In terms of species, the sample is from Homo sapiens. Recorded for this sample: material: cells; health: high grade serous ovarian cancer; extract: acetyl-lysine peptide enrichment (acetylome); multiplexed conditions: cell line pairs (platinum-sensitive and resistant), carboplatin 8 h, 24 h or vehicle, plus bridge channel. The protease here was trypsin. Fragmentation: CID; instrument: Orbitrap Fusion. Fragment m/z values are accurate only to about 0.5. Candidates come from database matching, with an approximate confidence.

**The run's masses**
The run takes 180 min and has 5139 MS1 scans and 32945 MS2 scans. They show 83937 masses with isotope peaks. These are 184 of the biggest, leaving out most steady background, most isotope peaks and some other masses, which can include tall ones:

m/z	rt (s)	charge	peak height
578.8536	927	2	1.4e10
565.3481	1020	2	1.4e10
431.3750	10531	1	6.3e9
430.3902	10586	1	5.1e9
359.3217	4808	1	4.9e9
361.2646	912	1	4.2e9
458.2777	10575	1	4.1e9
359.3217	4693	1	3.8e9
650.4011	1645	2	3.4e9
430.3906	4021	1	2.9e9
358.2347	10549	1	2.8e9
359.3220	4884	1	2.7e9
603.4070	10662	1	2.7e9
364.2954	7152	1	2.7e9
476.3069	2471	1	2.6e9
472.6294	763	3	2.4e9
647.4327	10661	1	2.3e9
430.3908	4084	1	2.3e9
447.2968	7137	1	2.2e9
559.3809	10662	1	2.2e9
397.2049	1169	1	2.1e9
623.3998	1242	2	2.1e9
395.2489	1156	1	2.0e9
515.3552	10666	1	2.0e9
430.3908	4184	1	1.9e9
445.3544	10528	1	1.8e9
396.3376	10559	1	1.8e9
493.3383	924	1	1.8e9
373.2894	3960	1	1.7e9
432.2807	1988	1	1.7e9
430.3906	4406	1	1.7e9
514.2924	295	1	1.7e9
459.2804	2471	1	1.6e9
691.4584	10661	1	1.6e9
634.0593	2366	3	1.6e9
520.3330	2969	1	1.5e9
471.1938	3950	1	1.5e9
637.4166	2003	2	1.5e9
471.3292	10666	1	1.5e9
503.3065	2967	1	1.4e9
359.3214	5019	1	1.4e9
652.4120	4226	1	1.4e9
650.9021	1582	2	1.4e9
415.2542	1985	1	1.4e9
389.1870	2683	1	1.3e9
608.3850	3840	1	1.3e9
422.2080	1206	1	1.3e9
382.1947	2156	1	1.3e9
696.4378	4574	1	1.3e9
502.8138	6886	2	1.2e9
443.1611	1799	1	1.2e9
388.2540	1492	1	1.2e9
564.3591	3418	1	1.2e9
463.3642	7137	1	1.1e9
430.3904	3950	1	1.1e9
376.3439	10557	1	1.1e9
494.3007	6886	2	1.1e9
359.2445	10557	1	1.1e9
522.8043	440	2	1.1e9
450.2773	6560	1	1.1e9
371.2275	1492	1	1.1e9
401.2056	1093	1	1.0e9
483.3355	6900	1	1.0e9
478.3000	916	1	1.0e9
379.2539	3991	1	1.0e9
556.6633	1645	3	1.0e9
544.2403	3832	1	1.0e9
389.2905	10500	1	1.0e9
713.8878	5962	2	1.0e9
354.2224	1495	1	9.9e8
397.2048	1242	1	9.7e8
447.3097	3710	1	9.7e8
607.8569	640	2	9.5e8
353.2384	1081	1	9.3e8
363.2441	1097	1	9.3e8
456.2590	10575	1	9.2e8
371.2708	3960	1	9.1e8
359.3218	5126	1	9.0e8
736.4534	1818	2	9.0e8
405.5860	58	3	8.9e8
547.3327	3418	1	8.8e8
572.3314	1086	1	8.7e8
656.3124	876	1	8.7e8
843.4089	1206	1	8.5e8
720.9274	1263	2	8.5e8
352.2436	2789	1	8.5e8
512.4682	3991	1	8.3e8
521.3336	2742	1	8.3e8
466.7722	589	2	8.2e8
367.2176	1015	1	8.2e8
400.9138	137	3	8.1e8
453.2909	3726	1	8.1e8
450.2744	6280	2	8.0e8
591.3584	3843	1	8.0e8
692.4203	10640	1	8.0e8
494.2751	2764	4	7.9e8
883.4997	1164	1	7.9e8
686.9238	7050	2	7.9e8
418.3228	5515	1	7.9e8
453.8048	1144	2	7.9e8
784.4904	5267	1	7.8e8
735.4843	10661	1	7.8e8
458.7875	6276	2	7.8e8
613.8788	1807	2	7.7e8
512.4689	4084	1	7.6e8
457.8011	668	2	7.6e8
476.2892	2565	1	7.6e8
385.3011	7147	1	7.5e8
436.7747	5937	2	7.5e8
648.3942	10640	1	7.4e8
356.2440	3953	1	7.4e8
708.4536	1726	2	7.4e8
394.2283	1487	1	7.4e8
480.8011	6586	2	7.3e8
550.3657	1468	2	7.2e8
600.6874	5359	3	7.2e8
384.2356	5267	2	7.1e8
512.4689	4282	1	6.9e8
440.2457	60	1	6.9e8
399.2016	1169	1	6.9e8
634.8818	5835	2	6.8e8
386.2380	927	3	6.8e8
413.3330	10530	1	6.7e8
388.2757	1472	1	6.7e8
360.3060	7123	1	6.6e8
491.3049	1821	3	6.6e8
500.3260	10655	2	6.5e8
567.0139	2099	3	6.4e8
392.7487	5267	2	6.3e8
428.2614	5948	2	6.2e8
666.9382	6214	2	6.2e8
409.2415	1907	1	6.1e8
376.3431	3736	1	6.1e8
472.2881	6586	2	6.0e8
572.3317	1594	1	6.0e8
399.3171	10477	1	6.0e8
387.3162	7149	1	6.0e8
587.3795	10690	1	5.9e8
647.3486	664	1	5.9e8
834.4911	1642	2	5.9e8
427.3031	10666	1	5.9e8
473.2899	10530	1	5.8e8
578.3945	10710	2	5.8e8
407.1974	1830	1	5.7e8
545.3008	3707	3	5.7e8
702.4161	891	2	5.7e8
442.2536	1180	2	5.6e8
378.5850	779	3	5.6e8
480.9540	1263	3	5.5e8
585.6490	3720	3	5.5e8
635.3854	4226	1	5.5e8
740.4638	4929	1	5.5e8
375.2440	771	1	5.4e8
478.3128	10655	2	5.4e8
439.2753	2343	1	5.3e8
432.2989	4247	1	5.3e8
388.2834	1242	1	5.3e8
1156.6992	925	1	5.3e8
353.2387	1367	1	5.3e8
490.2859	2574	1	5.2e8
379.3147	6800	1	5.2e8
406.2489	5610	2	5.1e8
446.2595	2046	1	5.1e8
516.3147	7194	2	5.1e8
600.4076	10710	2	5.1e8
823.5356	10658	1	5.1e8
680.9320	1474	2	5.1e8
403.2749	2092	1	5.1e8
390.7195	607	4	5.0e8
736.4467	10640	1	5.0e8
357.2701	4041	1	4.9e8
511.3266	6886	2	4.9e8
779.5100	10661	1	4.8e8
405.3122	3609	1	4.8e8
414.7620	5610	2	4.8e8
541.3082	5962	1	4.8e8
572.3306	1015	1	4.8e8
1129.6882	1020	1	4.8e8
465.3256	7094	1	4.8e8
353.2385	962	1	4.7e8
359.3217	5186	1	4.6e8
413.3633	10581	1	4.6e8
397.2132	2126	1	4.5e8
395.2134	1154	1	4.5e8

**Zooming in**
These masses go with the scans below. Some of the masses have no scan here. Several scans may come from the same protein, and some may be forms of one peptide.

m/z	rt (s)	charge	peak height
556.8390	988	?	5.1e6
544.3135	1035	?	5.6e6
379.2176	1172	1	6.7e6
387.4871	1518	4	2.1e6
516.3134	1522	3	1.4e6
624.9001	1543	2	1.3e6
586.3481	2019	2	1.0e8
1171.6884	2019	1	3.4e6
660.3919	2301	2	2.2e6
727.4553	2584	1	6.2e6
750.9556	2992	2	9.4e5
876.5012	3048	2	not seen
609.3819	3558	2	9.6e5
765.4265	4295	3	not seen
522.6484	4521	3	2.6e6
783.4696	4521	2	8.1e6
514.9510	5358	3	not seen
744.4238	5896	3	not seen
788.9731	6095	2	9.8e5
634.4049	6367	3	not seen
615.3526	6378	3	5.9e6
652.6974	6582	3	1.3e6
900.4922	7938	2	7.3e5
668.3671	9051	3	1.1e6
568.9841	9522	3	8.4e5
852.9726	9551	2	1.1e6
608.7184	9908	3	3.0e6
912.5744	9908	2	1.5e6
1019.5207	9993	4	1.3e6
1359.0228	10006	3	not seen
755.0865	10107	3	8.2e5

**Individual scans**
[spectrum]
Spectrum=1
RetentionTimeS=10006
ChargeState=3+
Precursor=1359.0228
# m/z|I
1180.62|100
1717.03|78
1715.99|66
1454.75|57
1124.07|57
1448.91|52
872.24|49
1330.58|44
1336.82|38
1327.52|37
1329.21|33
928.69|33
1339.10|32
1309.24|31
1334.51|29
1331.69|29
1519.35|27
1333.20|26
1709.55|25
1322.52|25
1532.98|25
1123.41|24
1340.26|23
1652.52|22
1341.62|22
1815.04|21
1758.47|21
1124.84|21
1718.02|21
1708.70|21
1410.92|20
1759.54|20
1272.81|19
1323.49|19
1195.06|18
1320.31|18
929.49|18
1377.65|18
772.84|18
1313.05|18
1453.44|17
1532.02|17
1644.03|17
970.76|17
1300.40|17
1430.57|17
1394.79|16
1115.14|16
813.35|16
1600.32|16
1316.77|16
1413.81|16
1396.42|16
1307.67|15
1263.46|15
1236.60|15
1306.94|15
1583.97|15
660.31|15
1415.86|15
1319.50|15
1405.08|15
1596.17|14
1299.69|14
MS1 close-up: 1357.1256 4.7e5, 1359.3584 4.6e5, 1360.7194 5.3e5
Interpreted peaks: none made
Top hit: unidentified

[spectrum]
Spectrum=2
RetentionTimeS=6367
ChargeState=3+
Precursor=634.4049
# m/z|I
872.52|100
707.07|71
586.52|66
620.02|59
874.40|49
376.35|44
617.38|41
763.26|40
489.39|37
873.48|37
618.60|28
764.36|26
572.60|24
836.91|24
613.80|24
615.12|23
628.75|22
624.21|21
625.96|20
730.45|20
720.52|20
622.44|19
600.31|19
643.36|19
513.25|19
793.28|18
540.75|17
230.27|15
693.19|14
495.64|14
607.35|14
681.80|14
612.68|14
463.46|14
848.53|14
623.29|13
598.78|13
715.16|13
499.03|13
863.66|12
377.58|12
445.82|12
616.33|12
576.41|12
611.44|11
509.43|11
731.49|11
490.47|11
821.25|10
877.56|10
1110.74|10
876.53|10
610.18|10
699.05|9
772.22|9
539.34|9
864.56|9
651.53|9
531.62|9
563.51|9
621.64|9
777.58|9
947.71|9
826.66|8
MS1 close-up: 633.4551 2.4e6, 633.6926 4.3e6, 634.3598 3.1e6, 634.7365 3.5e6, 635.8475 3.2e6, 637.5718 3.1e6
Interpreted peaks: 376.35 (y_1) | 489.39 (y_2) | 617.38 (y_3) | 730.45 (y_4) | 877.56 (y_5) | 539.34 (y_7^2+) | 463.46 (b_6^2+) | 586.52 (b_8^2+) | 707.07 (b_10^2+) | 763.26 (b_11^2+) | 611.44 (b_3-NH3) | 490.47 (y_2 13C) | 731.49 (y_4 13C)
Top hit: [+229.1629]-IERPVTVFLQLK[+229.1629] (confidence 99%)

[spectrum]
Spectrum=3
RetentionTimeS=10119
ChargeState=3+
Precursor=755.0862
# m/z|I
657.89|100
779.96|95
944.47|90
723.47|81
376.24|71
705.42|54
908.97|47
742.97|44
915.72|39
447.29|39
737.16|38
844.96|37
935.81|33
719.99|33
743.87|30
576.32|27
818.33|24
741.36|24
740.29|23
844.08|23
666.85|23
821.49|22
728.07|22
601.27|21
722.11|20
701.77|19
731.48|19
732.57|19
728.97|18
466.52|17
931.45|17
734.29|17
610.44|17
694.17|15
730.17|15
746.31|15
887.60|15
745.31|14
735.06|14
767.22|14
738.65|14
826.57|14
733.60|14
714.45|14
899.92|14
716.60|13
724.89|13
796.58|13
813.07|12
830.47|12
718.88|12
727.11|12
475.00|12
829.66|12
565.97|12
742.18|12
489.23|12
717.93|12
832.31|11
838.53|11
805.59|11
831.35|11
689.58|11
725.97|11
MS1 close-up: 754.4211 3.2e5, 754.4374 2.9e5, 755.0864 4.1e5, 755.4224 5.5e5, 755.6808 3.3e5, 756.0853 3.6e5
Interpreted peaks: 376.24 (y_1) | 447.29 (y_2) | 576.32 (y_3) | 705.42 (y_4) | 931.45 (y_6) | 746.31 (b_5) | 610.44 (b_9^2+) | 666.85 (b_10^2+) | 723.47 (b_11^2+) | 779.96 (b_12^2+) | 908.97 (b_14^2+) | 944.47 (b_15^2+) | 657.89 (b_10-H2O^2+)
Top hit: [+229.1629]-QDAAMK[+42.0106]AMTILLEEAK[+229.1629] (confidence 99%)

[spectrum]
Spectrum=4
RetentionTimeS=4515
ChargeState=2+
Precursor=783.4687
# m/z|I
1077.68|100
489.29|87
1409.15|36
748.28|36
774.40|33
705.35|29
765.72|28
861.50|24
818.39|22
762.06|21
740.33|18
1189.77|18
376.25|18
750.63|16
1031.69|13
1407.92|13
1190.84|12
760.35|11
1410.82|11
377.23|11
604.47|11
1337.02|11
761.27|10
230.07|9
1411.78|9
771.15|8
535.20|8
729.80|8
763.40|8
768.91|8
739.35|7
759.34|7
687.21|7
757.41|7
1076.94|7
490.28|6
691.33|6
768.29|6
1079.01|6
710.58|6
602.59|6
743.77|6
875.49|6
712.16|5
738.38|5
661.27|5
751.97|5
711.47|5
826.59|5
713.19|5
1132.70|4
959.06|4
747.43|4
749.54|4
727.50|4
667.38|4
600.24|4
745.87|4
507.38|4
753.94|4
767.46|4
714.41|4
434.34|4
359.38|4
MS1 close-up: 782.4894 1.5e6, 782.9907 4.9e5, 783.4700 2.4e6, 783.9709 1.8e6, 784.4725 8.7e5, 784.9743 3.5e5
Interpreted peaks: 376.25 (y_1) | 489.29 (y_2) | 604.47 (y_3) | 691.33 (y_4) | 748.28 (y_5) | 861.50 (y_6) | 1031.69 (y_7) | 1132.70 (y_8) | 1189.77 (y_9) | 434.34 (b_2) | 535.20 (b_3) | 705.35 (b_4) | 818.39 (b_5) | 875.49 (b_6) | 1077.68 (b_8) | 359.38 (y_1-NH3) | 774.40 (prec-H2O^2+) | 490.28 (y_2 13C) | 1190.84 (y_9 13C)
Top hit: [+229.1629]-FGTK[+42.0106]LGSDIK[+229.1629] (confidence 99%)

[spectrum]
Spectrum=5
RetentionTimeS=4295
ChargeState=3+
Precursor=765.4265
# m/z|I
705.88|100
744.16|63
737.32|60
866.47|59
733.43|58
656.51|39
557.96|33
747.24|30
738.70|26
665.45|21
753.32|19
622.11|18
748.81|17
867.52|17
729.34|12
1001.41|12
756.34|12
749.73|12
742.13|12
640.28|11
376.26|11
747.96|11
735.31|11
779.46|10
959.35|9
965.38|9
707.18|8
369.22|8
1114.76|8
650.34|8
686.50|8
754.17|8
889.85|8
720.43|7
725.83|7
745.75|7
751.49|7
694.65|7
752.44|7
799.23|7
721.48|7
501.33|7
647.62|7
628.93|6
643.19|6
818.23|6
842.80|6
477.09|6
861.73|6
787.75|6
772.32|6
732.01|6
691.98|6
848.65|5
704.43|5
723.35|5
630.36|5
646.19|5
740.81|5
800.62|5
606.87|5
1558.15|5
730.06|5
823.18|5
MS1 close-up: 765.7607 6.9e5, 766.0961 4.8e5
Interpreted peaks: 376.26 (y_1) | 477.09 (y_2) | 640.28 (y_3) | 737.32 (y_4) | 369.22 (y_4^2+) | 866.47 (y_5) | 965.38 (y_6) | 772.32 (b_5) | 1001.41 (b_7) | 501.33 (b_7^2+) | 557.96 (b_8^2+) | 622.11 (b_9^2+) | 665.45 (b_10^2+) | 779.46 (b_12^2+) | 656.51 (b_10-H2O^2+) | 705.88 (b_11-H2O^2+) | 753.32 (y_11-NH3^2+ or y_11-H2O^2+) | 867.52 (y_5 13C)
Top hit: [+229.1629]-DISGK[+42.0106]TQIQSVEPYTK[+229.1629] (confidence 99%)

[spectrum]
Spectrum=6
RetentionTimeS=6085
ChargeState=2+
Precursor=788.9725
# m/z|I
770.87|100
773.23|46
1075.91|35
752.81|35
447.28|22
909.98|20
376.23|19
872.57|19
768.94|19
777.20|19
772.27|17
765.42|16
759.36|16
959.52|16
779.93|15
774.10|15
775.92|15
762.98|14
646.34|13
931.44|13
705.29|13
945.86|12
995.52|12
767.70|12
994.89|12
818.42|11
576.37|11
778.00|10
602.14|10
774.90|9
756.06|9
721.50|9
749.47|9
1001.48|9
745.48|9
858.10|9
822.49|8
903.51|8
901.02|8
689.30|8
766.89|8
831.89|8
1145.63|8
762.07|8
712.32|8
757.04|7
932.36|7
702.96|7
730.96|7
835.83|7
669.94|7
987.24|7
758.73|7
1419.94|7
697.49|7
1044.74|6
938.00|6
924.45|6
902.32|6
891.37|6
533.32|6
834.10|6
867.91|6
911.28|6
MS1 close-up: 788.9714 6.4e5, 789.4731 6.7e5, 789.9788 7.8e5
Compared with scan 3, this peptide measures about 686.31 Da lighter. Shared peaks include scan 3's y_1, y_2, y_3, y_4 and y_6.
Interpreted peaks: 376.23 (y_1) | 447.28 (y_2) | 576.37 (y_3) | 705.29 (y_4) | 818.42 (y_5) | 931.44 (y_6) | 1044.74 (y_7) | 1145.63 (y_8) | 533.32 (b_3) | 646.34 (b_4) | 759.36 (b_5) | 872.57 (b_6) | 1001.48 (b_7) | 779.93 (prec-H2O^2+) | 932.36 (y_6 13C)
Top hit: [+229.1629]-AMTILLEEAK[+229.1629] (confidence 99%)

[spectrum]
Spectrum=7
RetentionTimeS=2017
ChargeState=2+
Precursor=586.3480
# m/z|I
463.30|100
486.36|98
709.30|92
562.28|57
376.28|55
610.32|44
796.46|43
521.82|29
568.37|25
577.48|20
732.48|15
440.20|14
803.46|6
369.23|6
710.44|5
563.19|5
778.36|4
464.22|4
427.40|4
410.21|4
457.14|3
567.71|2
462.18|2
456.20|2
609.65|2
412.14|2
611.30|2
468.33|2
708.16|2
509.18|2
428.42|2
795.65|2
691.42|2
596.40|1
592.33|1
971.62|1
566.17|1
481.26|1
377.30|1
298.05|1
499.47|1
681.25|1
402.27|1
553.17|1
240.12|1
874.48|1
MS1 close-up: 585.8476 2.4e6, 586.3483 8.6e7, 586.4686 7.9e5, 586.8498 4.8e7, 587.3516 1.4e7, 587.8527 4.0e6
Interpreted peaks: 376.28 (y_1) | 463.30 (y_2) | 562.28 (y_3) | 732.48 (y_4) | 803.46 (y_5) | 486.36 (y_7^2+) | 521.82 (y_8^2+) | 369.23 (b_4) | 440.20 (b_5) | 610.32 (b_6) | 709.30 (b_7) | 796.46 (b_8) | 778.36 (b_8-H2O) | 577.48 (prec-H2O^2+) | 377.30 (y_1 13C) | 464.22 (y_2 13C) | 563.19 (y_3 13C) | 611.30 (b_6 13C) | 710.44 (b_7 13C)
Top hit: [+42.0106]-SAPAAK[+42.0106]VSK[+229.1629] (confidence 99%)

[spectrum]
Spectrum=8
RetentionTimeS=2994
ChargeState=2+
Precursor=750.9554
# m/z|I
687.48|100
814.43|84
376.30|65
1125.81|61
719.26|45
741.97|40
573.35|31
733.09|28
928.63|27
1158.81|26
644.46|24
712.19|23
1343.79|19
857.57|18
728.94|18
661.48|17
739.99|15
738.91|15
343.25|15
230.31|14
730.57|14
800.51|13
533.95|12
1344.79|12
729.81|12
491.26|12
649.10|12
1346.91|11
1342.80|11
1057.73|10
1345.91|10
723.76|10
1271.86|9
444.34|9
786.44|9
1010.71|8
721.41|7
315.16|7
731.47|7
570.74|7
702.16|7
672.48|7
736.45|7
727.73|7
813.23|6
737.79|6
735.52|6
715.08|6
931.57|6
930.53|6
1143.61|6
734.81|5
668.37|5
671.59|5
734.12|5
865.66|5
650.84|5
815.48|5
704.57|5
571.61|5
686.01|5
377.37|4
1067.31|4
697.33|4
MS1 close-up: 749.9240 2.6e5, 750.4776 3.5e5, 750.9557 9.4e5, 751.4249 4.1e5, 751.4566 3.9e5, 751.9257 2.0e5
Interpreted peaks: 376.30 (y_1) | 491.26 (y_2) | 687.48 (y_4) | 857.57 (y_5) | 928.63 (y_6) | 1057.73 (y_7) | 1158.81 (y_8) | 343.25 (b_1) | 444.34 (b_2) | 573.35 (b_3) | 644.46 (b_4) | 814.43 (b_5) | 1010.71 (b_7) | 1125.81 (b_8) | 315.16 (a_1) | 741.97 (prec-H2O^2+) | 377.37 (y_1 13C) | 815.48 (b_5 13C)
Top hit: [+229.1629]-LTEAK[+42.0106]PVDK[+229.1629] (confidence 99%)

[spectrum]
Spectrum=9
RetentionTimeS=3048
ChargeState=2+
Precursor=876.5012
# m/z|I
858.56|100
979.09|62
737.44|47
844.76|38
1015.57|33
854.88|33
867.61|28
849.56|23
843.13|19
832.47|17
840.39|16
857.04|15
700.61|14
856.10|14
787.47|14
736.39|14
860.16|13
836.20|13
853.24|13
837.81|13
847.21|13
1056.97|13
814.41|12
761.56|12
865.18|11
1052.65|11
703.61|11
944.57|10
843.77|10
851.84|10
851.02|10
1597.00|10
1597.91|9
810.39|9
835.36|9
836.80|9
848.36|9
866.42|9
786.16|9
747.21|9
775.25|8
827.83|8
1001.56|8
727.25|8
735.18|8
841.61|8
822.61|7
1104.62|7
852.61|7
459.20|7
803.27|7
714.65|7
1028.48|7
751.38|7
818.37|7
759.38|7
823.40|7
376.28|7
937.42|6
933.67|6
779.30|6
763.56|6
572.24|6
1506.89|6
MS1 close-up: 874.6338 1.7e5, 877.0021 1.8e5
Against scan 5, the neutral mass is about 542.27 Da lighter. The peaks in common include that scan's y_1 and y_4. Moved by the same mass: scan 5's b_7 to 459.20 (b_2 here).
Interpreted peaks: 376.28 (y_1) | 737.44 (y_4) | 1052.65 (y_7) | 459.20 (b_2) | 572.24 (b_3) | 700.61 (b_4) | 787.47 (b_5) | 1015.57 (b_7) | 849.56 (y_5-NH3) | 759.38 (a_5) | 858.56 (a_6) | 867.61 (prec-H2O^2+)
Top hit: [+229.1629]-TQIQSVEPYTK[+229.1629] (confidence 99%)

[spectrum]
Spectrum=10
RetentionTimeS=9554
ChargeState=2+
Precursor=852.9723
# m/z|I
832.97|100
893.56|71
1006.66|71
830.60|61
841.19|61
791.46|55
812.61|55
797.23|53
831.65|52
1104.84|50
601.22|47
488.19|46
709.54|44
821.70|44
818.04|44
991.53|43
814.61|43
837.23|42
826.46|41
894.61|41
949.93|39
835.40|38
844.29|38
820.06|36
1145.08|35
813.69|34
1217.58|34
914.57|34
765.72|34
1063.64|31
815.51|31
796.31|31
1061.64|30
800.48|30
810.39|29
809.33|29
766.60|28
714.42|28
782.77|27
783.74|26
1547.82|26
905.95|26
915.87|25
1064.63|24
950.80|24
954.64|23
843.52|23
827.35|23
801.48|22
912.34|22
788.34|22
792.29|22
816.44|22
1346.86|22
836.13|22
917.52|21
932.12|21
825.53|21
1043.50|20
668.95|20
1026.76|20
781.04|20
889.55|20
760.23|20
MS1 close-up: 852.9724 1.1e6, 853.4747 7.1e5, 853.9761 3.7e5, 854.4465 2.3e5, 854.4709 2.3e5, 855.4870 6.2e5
Interpreted peaks: 791.46 (y_6) | 991.53 (y_8) | 1104.84 (y_9) | 1217.58 (y_10) | 1346.86 (y_11) | 488.19 (b_2) | 601.22 (b_3) | 714.42 (b_4) | 843.52 (b_5) | 914.57 (b_6) | 1061.64 (b_7) | 825.53 (b_5-H2O) | 1043.50 (b_7-H2O) | 844.29 (prec-H2O^2+) | 792.29 (y_6 13C)
Top hit: [+229.1629]-EEIIEAFVQELR (confidence 99%)

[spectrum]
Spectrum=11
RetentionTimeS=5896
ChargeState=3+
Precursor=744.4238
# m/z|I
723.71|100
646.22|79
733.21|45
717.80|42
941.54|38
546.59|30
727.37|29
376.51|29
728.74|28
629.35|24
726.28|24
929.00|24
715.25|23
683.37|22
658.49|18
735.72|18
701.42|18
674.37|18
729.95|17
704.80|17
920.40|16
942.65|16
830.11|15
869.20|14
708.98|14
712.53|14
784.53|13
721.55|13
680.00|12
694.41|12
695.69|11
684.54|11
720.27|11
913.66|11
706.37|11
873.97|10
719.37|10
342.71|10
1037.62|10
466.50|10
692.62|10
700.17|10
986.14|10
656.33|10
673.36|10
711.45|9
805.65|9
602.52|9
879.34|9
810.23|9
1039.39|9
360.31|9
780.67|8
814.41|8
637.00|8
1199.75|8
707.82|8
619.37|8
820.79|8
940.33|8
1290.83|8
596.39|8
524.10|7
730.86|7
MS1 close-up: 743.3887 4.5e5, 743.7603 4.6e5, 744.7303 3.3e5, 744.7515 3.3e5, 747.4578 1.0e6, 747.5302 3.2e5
Interpreted peaks: 546.59 (y_2) | 683.37 (y_3) | 784.53 (y_4) | 466.50 (y_5^2+) | 524.10 (y_6^2+) | 1290.83 (y_8) | 646.22 (y_8^2+) | 695.69 (y_9^2+) | 830.11 (y_12^2+) | 674.37 (b_4) | 941.54 (b_7) | 820.79 (y_12-H2O^2+) | 656.33 (b_4-H2O) | 727.37 (b_5-H2O) | 684.54 (y_3 13C) | 942.65 (b_7 13C)
Top hit: [+229.1629]-ETITAPVPFDFTHK[+42.0106]K[+229.1629] (confidence 99%)

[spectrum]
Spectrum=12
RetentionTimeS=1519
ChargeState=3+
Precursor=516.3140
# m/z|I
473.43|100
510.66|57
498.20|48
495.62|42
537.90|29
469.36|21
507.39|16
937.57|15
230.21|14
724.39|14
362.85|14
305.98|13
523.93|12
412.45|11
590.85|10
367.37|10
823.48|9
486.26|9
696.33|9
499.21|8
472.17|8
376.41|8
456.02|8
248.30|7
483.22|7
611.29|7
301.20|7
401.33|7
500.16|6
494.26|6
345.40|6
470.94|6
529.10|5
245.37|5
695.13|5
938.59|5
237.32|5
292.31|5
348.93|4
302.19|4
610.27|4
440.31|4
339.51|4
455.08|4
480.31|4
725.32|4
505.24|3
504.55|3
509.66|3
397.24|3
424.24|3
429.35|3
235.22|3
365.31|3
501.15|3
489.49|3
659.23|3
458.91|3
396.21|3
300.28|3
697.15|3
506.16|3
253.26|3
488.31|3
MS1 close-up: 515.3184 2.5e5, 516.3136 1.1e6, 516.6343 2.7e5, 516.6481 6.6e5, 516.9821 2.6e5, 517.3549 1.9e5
Interpreted peaks: 376.41 (y_1) | 473.43 (y_2) | 590.85 (y_8^2+) | 367.37 (b_1) | 611.29 (b_3) | 937.57 (b_6) | 537.90 (b_7^2+) | 305.98 (y_3^2+ or b_3^2+) | 362.85 (y_4^2+ or b_4^2+) | 412.45 (y_5^2+ or b_5^2+) | 724.39 (y_4 or b_4) | 823.48 (y_5 or b_5) | 510.66 (prec-H2O^3+) | 938.59 (b_6 13C)
Top hit: [+229.1629]-HPFIVNHPK[+229.1629] (confidence 99%)

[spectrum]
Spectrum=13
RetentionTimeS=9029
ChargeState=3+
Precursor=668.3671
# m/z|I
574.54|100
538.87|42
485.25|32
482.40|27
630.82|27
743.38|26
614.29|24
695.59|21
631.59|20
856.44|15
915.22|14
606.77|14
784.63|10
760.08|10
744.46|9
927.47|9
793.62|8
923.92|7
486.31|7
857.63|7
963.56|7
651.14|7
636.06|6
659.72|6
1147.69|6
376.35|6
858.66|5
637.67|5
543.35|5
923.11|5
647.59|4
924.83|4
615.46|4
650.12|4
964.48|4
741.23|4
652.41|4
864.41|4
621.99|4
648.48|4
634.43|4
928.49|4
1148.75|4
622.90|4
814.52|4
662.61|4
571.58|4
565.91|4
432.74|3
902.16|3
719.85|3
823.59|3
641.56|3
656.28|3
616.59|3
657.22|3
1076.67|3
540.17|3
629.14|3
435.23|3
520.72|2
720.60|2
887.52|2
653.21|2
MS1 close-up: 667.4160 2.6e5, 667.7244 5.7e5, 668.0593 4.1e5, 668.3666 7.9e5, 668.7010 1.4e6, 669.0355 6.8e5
Interpreted peaks: 485.25 (y_4) | 614.29 (y_5) | 743.38 (y_6) | 856.44 (y_7) | 927.47 (y_8) | 634.43 (y_11^2+) | 864.41 (b_5) | 963.56 (b_6) | 482.40 (b_6^2+) | 1076.67 (b_7) | 538.87 (b_7^2+) | 1147.69 (b_8) | 574.54 (b_8^2+) | 630.82 (b_9^2+) | 695.59 (b_10^2+) | 760.08 (b_11^2+) | 915.22 (b_14^2+) | 486.31 (y_4 13C) | 615.46 (y_5 13C) | 744.46 (y_6 13C) | 857.63 (y_7 13C) | 928.49 (y_8 13C) | 964.48 (b_6 13C) | 1148.75 (b_8 13C)
Top hit: [+229.1629]-DMLFQVLALEEPNVR (confidence 99%)

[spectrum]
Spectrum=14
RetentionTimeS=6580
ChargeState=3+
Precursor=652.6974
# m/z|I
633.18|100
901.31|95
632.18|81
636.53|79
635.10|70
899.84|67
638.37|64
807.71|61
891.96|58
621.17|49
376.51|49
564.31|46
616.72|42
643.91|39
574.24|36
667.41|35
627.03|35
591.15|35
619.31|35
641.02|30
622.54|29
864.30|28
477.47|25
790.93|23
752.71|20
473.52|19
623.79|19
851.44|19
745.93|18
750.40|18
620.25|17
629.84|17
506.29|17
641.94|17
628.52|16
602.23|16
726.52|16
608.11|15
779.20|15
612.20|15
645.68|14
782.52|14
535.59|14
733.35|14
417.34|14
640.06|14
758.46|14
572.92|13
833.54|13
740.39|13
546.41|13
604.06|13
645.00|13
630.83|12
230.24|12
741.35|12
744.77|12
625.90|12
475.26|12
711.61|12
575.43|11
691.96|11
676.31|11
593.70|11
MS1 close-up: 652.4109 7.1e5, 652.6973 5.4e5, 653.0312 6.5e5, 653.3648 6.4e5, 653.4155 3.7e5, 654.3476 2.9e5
Interpreted peaks: 604.06 (y_10^2+) | 807.71 (y_13^2+) | 506.29 (b_2) | 619.31 (b_3) | 750.40 (b_4) | 851.44 (b_5) | 891.96 (b_13^2+) | 758.46 (y_6-NH3) | 833.54 (b_5-H2O) | 591.15 (y_4 or b_8^2+) | 620.25 (b_3 13C)
Top hit: [+229.1629]-LYIMTLGC[+57.0215]LAPYRR (confidence 90%)

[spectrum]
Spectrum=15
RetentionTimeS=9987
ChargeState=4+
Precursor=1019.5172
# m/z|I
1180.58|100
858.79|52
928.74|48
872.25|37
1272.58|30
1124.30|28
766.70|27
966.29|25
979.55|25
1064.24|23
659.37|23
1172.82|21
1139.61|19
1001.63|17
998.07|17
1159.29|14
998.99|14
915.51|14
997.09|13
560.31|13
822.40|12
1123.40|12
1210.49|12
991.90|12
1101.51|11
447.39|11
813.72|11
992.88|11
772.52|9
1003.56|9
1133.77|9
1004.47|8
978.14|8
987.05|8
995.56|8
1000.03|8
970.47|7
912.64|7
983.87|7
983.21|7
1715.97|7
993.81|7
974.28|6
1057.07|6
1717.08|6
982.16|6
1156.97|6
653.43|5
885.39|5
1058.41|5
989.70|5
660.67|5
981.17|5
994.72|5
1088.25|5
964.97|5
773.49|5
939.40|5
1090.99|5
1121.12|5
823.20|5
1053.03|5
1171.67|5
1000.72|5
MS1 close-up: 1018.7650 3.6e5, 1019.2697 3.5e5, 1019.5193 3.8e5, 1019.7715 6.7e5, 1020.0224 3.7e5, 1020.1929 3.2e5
Interpreted peaks: 447.39 (y_4) | 560.31 (y_5) | 659.37 (y_6) | 772.52 (y_7) | 885.39 (y_8) | 858.79 (y_16^2+) | 915.51 (y_17^2+) | 822.40 (b_13^2+) | 872.25 (b_14^2+) | 928.74 (b_15^2+) | 1123.40 (b_19^2+) | 1180.58 (b_20^2+) | 1272.58 (b_22^2+) | 1101.51 (y_21-H2O^2+) | 1057.07 (b_18-H2O^2+) | 773.49 (y_7 13C)
Top hit: [+229.1629]-VMDMLHSMGPDTVVITSSDLPSPQ[+0.9840]GSNYLIVLGSQR (confidence 15%); or [+229.1629]-VMDMLHSMGPDTVVITSSDLPSPQGSN[+0.9840]YLIVLGSQR (confidence 10%); or [+229.1629]-VMDMLHSMGPDTVVITSSDLPSPQGSNYLIVLGSQR selected as M+1 (confidence 5%)

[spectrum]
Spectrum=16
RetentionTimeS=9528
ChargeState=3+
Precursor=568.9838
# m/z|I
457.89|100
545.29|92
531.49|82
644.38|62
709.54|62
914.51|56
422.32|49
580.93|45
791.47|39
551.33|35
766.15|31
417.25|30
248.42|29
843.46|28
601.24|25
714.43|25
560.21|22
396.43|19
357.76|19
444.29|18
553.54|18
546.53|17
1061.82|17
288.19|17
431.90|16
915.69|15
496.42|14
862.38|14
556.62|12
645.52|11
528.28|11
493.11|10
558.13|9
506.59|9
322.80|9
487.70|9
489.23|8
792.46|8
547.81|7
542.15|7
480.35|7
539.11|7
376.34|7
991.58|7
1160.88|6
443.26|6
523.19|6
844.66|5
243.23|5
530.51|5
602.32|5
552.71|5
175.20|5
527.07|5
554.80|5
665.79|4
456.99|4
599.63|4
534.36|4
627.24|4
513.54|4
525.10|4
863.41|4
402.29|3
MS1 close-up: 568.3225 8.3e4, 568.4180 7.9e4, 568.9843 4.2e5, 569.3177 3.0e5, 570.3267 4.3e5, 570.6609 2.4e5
Same neutral mass as scan 10, in a different charge state and at about the same time. Recurring here: that scan's b_3, b_4, b_5, b_6, y_6 and y_8.
Interpreted peaks: 175.20 (y_1) | 288.19 (y_2) | 417.25 (y_3) | 545.29 (y_4) | 644.38 (y_5) | 322.80 (y_5^2+) | 791.47 (y_6) | 396.43 (y_6^2+) | 862.38 (y_7) | 431.90 (y_7^2+) | 991.58 (y_8) | 496.42 (y_8^2+) | 552.71 (y_9^2+) | 601.24 (b_3) | 714.43 (b_4) | 357.76 (b_4^2+) | 843.46 (b_5) | 422.32 (b_5^2+) | 914.51 (b_6) | 457.89 (b_6^2+) | 531.49 (b_7^2+) | 580.93 (b_8^2+) | 709.54 (b_10^2+) | 766.15 (b_11^2+) | 528.28 (y_4-NH3) | 602.32 (b_3 13C) | 645.52 (y_5 13C) | 792.46 (y_6 13C) | 863.41 (y_7 13C) | 915.69 (b_6 13C)
Top hit: [+229.1629]-EEIIEAFVQELR (confidence 99%)

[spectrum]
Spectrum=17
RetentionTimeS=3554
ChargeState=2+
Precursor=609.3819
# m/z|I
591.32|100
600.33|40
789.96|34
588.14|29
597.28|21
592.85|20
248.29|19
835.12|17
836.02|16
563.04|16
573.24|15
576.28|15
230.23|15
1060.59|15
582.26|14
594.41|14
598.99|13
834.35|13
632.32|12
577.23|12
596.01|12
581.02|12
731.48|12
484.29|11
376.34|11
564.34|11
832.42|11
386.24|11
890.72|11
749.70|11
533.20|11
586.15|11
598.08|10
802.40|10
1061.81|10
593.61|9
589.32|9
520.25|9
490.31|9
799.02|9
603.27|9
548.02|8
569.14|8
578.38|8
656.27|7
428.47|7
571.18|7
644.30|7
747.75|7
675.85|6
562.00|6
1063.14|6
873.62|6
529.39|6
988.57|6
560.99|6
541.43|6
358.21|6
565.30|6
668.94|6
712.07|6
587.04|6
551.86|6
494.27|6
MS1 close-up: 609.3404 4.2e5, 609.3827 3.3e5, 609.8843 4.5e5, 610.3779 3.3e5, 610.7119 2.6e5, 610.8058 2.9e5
Interpreted peaks: 586.15 (y_5) | 832.42 (y_7) | 386.24 (b_2) | 533.20 (b_3) | 632.32 (b_4) | 731.48 (b_5) | 802.40 (b_6) | 873.62 (b_7) | 358.21 (a_2) | 600.33 (prec-H2O^2+)
Top hit: [+229.1629]-GVFVVAAK[+42.0106]R (confidence 90%)

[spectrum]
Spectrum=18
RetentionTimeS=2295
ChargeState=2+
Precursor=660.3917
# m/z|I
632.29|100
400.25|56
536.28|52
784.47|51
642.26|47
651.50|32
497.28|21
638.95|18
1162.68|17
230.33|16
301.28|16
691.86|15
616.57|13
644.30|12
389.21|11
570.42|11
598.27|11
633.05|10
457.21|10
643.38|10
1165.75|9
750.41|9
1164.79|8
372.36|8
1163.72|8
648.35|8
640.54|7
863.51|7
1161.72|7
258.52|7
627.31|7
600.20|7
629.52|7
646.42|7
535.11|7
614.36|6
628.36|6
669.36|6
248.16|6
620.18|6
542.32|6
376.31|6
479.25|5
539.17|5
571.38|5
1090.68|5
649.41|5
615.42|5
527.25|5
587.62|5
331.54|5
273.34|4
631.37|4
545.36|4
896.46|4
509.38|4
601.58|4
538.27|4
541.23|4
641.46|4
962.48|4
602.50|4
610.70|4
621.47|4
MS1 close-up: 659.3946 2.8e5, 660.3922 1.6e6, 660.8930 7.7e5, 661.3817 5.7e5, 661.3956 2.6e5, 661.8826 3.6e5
Interpreted peaks: 376.31 (y_1) | 536.28 (y_2) | 750.41 (y_4) | 863.51 (y_5) | 457.21 (b_2) | 570.42 (b_3) | 669.36 (b_4) | 784.47 (b_5) | 542.32 (a_3) | 651.50 (prec-H2O^2+) | 571.38 (b_3 13C)
Top hit: [+229.1629]-GK[+42.0106]LVDC[+57.0215]K[+229.1629] (confidence 98%)

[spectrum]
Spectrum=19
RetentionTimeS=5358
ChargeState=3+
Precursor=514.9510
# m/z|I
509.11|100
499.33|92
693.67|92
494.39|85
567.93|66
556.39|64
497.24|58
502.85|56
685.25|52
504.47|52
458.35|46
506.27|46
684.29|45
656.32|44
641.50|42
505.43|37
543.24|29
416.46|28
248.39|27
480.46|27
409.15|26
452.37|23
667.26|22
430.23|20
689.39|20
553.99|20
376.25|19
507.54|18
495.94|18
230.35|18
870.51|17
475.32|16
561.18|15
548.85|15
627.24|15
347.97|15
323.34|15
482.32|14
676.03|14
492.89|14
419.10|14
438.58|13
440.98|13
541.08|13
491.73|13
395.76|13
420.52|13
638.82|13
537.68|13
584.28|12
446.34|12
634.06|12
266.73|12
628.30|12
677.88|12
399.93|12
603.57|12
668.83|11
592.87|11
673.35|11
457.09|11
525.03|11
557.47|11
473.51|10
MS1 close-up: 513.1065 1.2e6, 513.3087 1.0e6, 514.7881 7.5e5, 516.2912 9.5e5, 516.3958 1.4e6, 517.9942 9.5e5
Interpreted peaks: 409.15 (y_3) | 556.39 (y_4) | 684.29 (y_5) | 870.51 (y_6) | 673.35 (b_4) | 430.23 (b_5^2+) | 494.39 (b_6^2+) | 567.93 (b_7^2+) | 641.50 (b_8^2+) | 685.25 (b_9^2+) | 543.24 (b_3-NH3) | 509.11 (prec-H2O^3+) | 557.47 (y_4 13C)
Top hit: [+229.1629]-RSSIWQFFSR (confidence 99%)

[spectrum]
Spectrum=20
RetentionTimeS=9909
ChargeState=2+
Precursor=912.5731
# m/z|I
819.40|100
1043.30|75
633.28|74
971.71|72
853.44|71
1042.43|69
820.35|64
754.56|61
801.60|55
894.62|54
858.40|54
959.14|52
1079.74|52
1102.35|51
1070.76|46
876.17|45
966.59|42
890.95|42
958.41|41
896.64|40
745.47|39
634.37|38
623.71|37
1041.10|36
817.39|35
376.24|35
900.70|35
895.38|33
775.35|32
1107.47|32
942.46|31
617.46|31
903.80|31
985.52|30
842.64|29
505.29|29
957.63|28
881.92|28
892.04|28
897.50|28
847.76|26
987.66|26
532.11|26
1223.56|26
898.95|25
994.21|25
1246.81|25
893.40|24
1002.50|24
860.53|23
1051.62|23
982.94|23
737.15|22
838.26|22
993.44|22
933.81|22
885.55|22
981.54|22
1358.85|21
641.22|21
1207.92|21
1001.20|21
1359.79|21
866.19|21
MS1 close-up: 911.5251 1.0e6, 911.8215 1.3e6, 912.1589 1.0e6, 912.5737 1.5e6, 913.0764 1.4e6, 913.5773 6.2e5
Interpreted peaks: 376.24 (y_1) | 617.46 (y_3) | 745.47 (y_4) | 858.40 (y_5) | 971.71 (y_6) | 1070.76 (y_7) | 754.56 (b_4) | 853.44 (b_5) | 966.59 (b_6) | 1079.74 (b_7) | 903.80 (prec-H2O^2+)
Top hit: [+229.1629]-TFYLVLLQLQK[+229.1629] (confidence 99%)

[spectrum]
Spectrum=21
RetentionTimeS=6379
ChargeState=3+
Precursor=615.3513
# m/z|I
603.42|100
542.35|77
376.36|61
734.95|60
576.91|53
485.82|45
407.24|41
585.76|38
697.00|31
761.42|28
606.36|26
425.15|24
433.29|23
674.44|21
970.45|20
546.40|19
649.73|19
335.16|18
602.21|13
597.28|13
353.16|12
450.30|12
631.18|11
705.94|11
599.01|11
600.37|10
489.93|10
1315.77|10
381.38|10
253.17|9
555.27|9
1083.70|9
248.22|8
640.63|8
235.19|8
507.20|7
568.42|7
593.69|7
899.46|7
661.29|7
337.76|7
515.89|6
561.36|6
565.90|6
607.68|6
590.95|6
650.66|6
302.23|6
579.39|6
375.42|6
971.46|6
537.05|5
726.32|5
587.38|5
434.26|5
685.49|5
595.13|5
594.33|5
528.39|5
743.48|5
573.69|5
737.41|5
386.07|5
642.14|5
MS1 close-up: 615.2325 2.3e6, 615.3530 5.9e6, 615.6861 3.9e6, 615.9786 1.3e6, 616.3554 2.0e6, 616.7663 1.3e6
Interpreted peaks: 376.36 (y_1) | 546.40 (y_2) | 603.42 (y_3) | 302.23 (y_3^2+) | 674.44 (y_4) | 337.76 (y_4^2+) | 761.42 (y_5) | 381.38 (y_5^2+) | 705.94 (y_12^2+) | 899.46 (b_7) | 450.30 (b_7^2+) | 970.45 (b_8) | 485.82 (b_8^2+) | 1083.70 (b_9) | 542.35 (b_9^2+) | 585.76 (b_10^2+) | 649.73 (b_12^2+) | 734.95 (b_13^2+) | 528.39 (y_2-H2O) | 743.48 (y_5-H2O) | 697.00 (y_12-H2O^2+) | 576.91 (b_10-H2O^2+) | 971.46 (b_8 13C)
Top hit: [+229.1629]-GFGFGGFAISAGK[+42.0106]K[+229.1629] (confidence 99%)

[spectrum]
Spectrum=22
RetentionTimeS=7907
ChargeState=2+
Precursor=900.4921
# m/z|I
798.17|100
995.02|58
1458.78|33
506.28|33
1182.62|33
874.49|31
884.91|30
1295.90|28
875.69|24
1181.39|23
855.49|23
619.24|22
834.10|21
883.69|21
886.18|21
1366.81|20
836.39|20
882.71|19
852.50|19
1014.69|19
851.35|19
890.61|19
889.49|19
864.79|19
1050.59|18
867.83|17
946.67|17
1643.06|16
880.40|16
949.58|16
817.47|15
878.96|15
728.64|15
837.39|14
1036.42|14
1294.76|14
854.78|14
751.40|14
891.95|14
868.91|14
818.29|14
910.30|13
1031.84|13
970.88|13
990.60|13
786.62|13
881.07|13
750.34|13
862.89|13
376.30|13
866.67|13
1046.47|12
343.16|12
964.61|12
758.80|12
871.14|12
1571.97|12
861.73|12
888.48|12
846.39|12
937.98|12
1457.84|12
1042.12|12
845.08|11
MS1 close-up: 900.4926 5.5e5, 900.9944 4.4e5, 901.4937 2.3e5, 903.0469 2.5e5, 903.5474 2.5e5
Interpreted peaks: 836.39 (y_7) | 949.58 (y_8) | 1050.59 (y_9) | 1457.84 (y_12) | 343.16 (b_1) | 750.34 (b_4) | 851.35 (b_5) | 964.61 (b_6) | 506.28 (b_2 or y_4) | 619.24 (y_5 or b_3) | 1181.39 (y_10 or b_8) | 1294.76 (b_9 or y_11)
Top hit: [+229.1629]-LYIMTLGC[+57.0215]LAPYR (confidence 99%)

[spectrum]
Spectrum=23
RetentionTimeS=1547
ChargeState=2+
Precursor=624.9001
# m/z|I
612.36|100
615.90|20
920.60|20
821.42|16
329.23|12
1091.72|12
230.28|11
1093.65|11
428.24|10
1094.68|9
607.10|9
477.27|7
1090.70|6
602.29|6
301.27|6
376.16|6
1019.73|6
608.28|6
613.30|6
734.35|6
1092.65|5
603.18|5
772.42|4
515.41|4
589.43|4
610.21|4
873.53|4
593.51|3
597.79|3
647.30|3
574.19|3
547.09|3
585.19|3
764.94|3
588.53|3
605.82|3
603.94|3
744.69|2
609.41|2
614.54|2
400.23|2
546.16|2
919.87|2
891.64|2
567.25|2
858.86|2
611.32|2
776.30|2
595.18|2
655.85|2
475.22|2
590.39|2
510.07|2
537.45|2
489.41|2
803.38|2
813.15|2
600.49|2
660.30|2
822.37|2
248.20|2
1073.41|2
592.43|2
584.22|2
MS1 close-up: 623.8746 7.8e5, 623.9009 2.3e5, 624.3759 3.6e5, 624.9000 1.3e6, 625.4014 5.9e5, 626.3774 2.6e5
Interpreted peaks: 376.16 (y_1) | 477.27 (y_2) | 647.30 (y_3) | 734.35 (y_4) | 821.42 (y_5) | 920.60 (y_6) | 329.23 (b_1) | 428.24 (b_2) | 515.41 (b_3) | 602.29 (b_4) | 772.42 (b_5) | 873.53 (b_6) | 301.27 (a_1) | 400.23 (a_2) | 615.90 (prec-H2O^2+) | 822.37 (y_5 13C)
Top hit: [+229.1629]-VVSSK[+42.0106]TK[+229.1629] (confidence 99%)

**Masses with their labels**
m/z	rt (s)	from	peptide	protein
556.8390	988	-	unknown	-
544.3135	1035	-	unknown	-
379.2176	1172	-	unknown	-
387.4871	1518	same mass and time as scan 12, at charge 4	[+229.1629]-HPFIVNHPK[+229.1629]	ADAR
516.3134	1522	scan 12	[+229.1629]-HPFIVNHPK[+229.1629]	ADAR
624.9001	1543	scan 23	[+229.1629]-VVSSK[+42.0106]TK[+229.1629]	DDX21
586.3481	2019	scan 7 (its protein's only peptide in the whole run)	[+42.0106]-SAPAAK[+42.0106]VSK[+229.1629]	SET (rests on one peptide)
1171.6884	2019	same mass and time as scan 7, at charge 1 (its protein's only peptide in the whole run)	[+42.0106]-SAPAAK[+42.0106]VSK[+229.1629]	SET (rests on one peptide)
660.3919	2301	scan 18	[+229.1629]-GK[+42.0106]LVDC[+57.0215]K[+229.1629]	SPR
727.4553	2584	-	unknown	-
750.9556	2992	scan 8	[+229.1629]-LTEAK[+42.0106]PVDK[+229.1629]	MRPL12
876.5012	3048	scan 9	[+229.1629]-TQIQSVEPYTK[+229.1629]	STAT3
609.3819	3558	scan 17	[+229.1629]-GVFVVAAK[+42.0106]R	ACAA2
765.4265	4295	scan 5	[+229.1629]-DISGK[+42.0106]TQIQSVEPYTK[+229.1629]	STAT3
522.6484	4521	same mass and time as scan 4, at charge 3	[+229.1629]-FGTK[+42.0106]LGSDIK[+229.1629]	ACAA2
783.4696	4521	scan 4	[+229.1629]-FGTK[+42.0106]LGSDIK[+229.1629]	ACAA2
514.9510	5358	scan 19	[+229.1629]-RSSIWQFFSR	SPAG9
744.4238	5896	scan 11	[+229.1629]-ETITAPVPFDFTHK[+42.0106]K[+229.1629]	GFM1
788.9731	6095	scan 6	[+229.1629]-AMTILLEEAK[+229.1629]	ADAR
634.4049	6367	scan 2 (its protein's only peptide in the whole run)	[+229.1629]-IERPVTVFLQLK[+229.1629]	NFKB2 (rests on one peptide)
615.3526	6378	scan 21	[+229.1629]-GFGFGGFAISAGK[+42.0106]K[+229.1629]	DDX42
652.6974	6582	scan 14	[+229.1629]-LYIMTLGC[+57.0215]LAPYRR	NAA50
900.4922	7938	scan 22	[+229.1629]-LYIMTLGC[+57.0215]LAPYR	NAA50
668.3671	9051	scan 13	[+229.1629]-DMLFQVLALEEPNVR	SPR
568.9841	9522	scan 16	[+229.1629]-EEIIEAFVQELR	VASP
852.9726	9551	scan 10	[+229.1629]-EEIIEAFVQELR	VASP
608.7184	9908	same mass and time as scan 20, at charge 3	[+229.1629]-TFYLVLLQLQK[+229.1629]	CHMP7
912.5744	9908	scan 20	[+229.1629]-TFYLVLLQLQK[+229.1629]	CHMP7
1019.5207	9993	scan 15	[+229.1629]-VMDMLHSMGPDTVVITSSDLPSPQ[+0.9840]GSNYLIVLGSQR (only a guess)	PDXK, if the peptide is right
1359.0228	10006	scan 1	unknown	-
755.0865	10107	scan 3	[+229.1629]-QDAAMK[+42.0106]AMTILLEEAK[+229.1629]	ADAR

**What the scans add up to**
- Scans 3, 6 and 12: 3 peptides of Double-stranded RNA-specific adenosine deaminase (ADAR, P55265). These scans cover residues 559-574 and 1097-1105 of its 1226 residues.
- Scans 4 and 17: 2 peptides of 3-ketoacyl-CoA thiolase, mitochondrial (ACAA2, P42765). These scans cover residues 6-14 and 134-143 of its 397 residues.
- Scans 5 and 9: 2 peptides of Signal transducer and activator of transcription 3 (STAT3, P40763). These scans cover residues 627-642 of its 770 residues.
- Scans 13 and 18: 2 peptides of Sepiapterin reductase (SPR, P35270). These scans cover residues 178-192 and 229-235 of its 261 residues.
- Scans 14 and 22: 2 peptides of N-alpha-acetyltransferase 50 (NAA50, Q9GZZ1). These scans cover residues 72-85 of its 169 residues.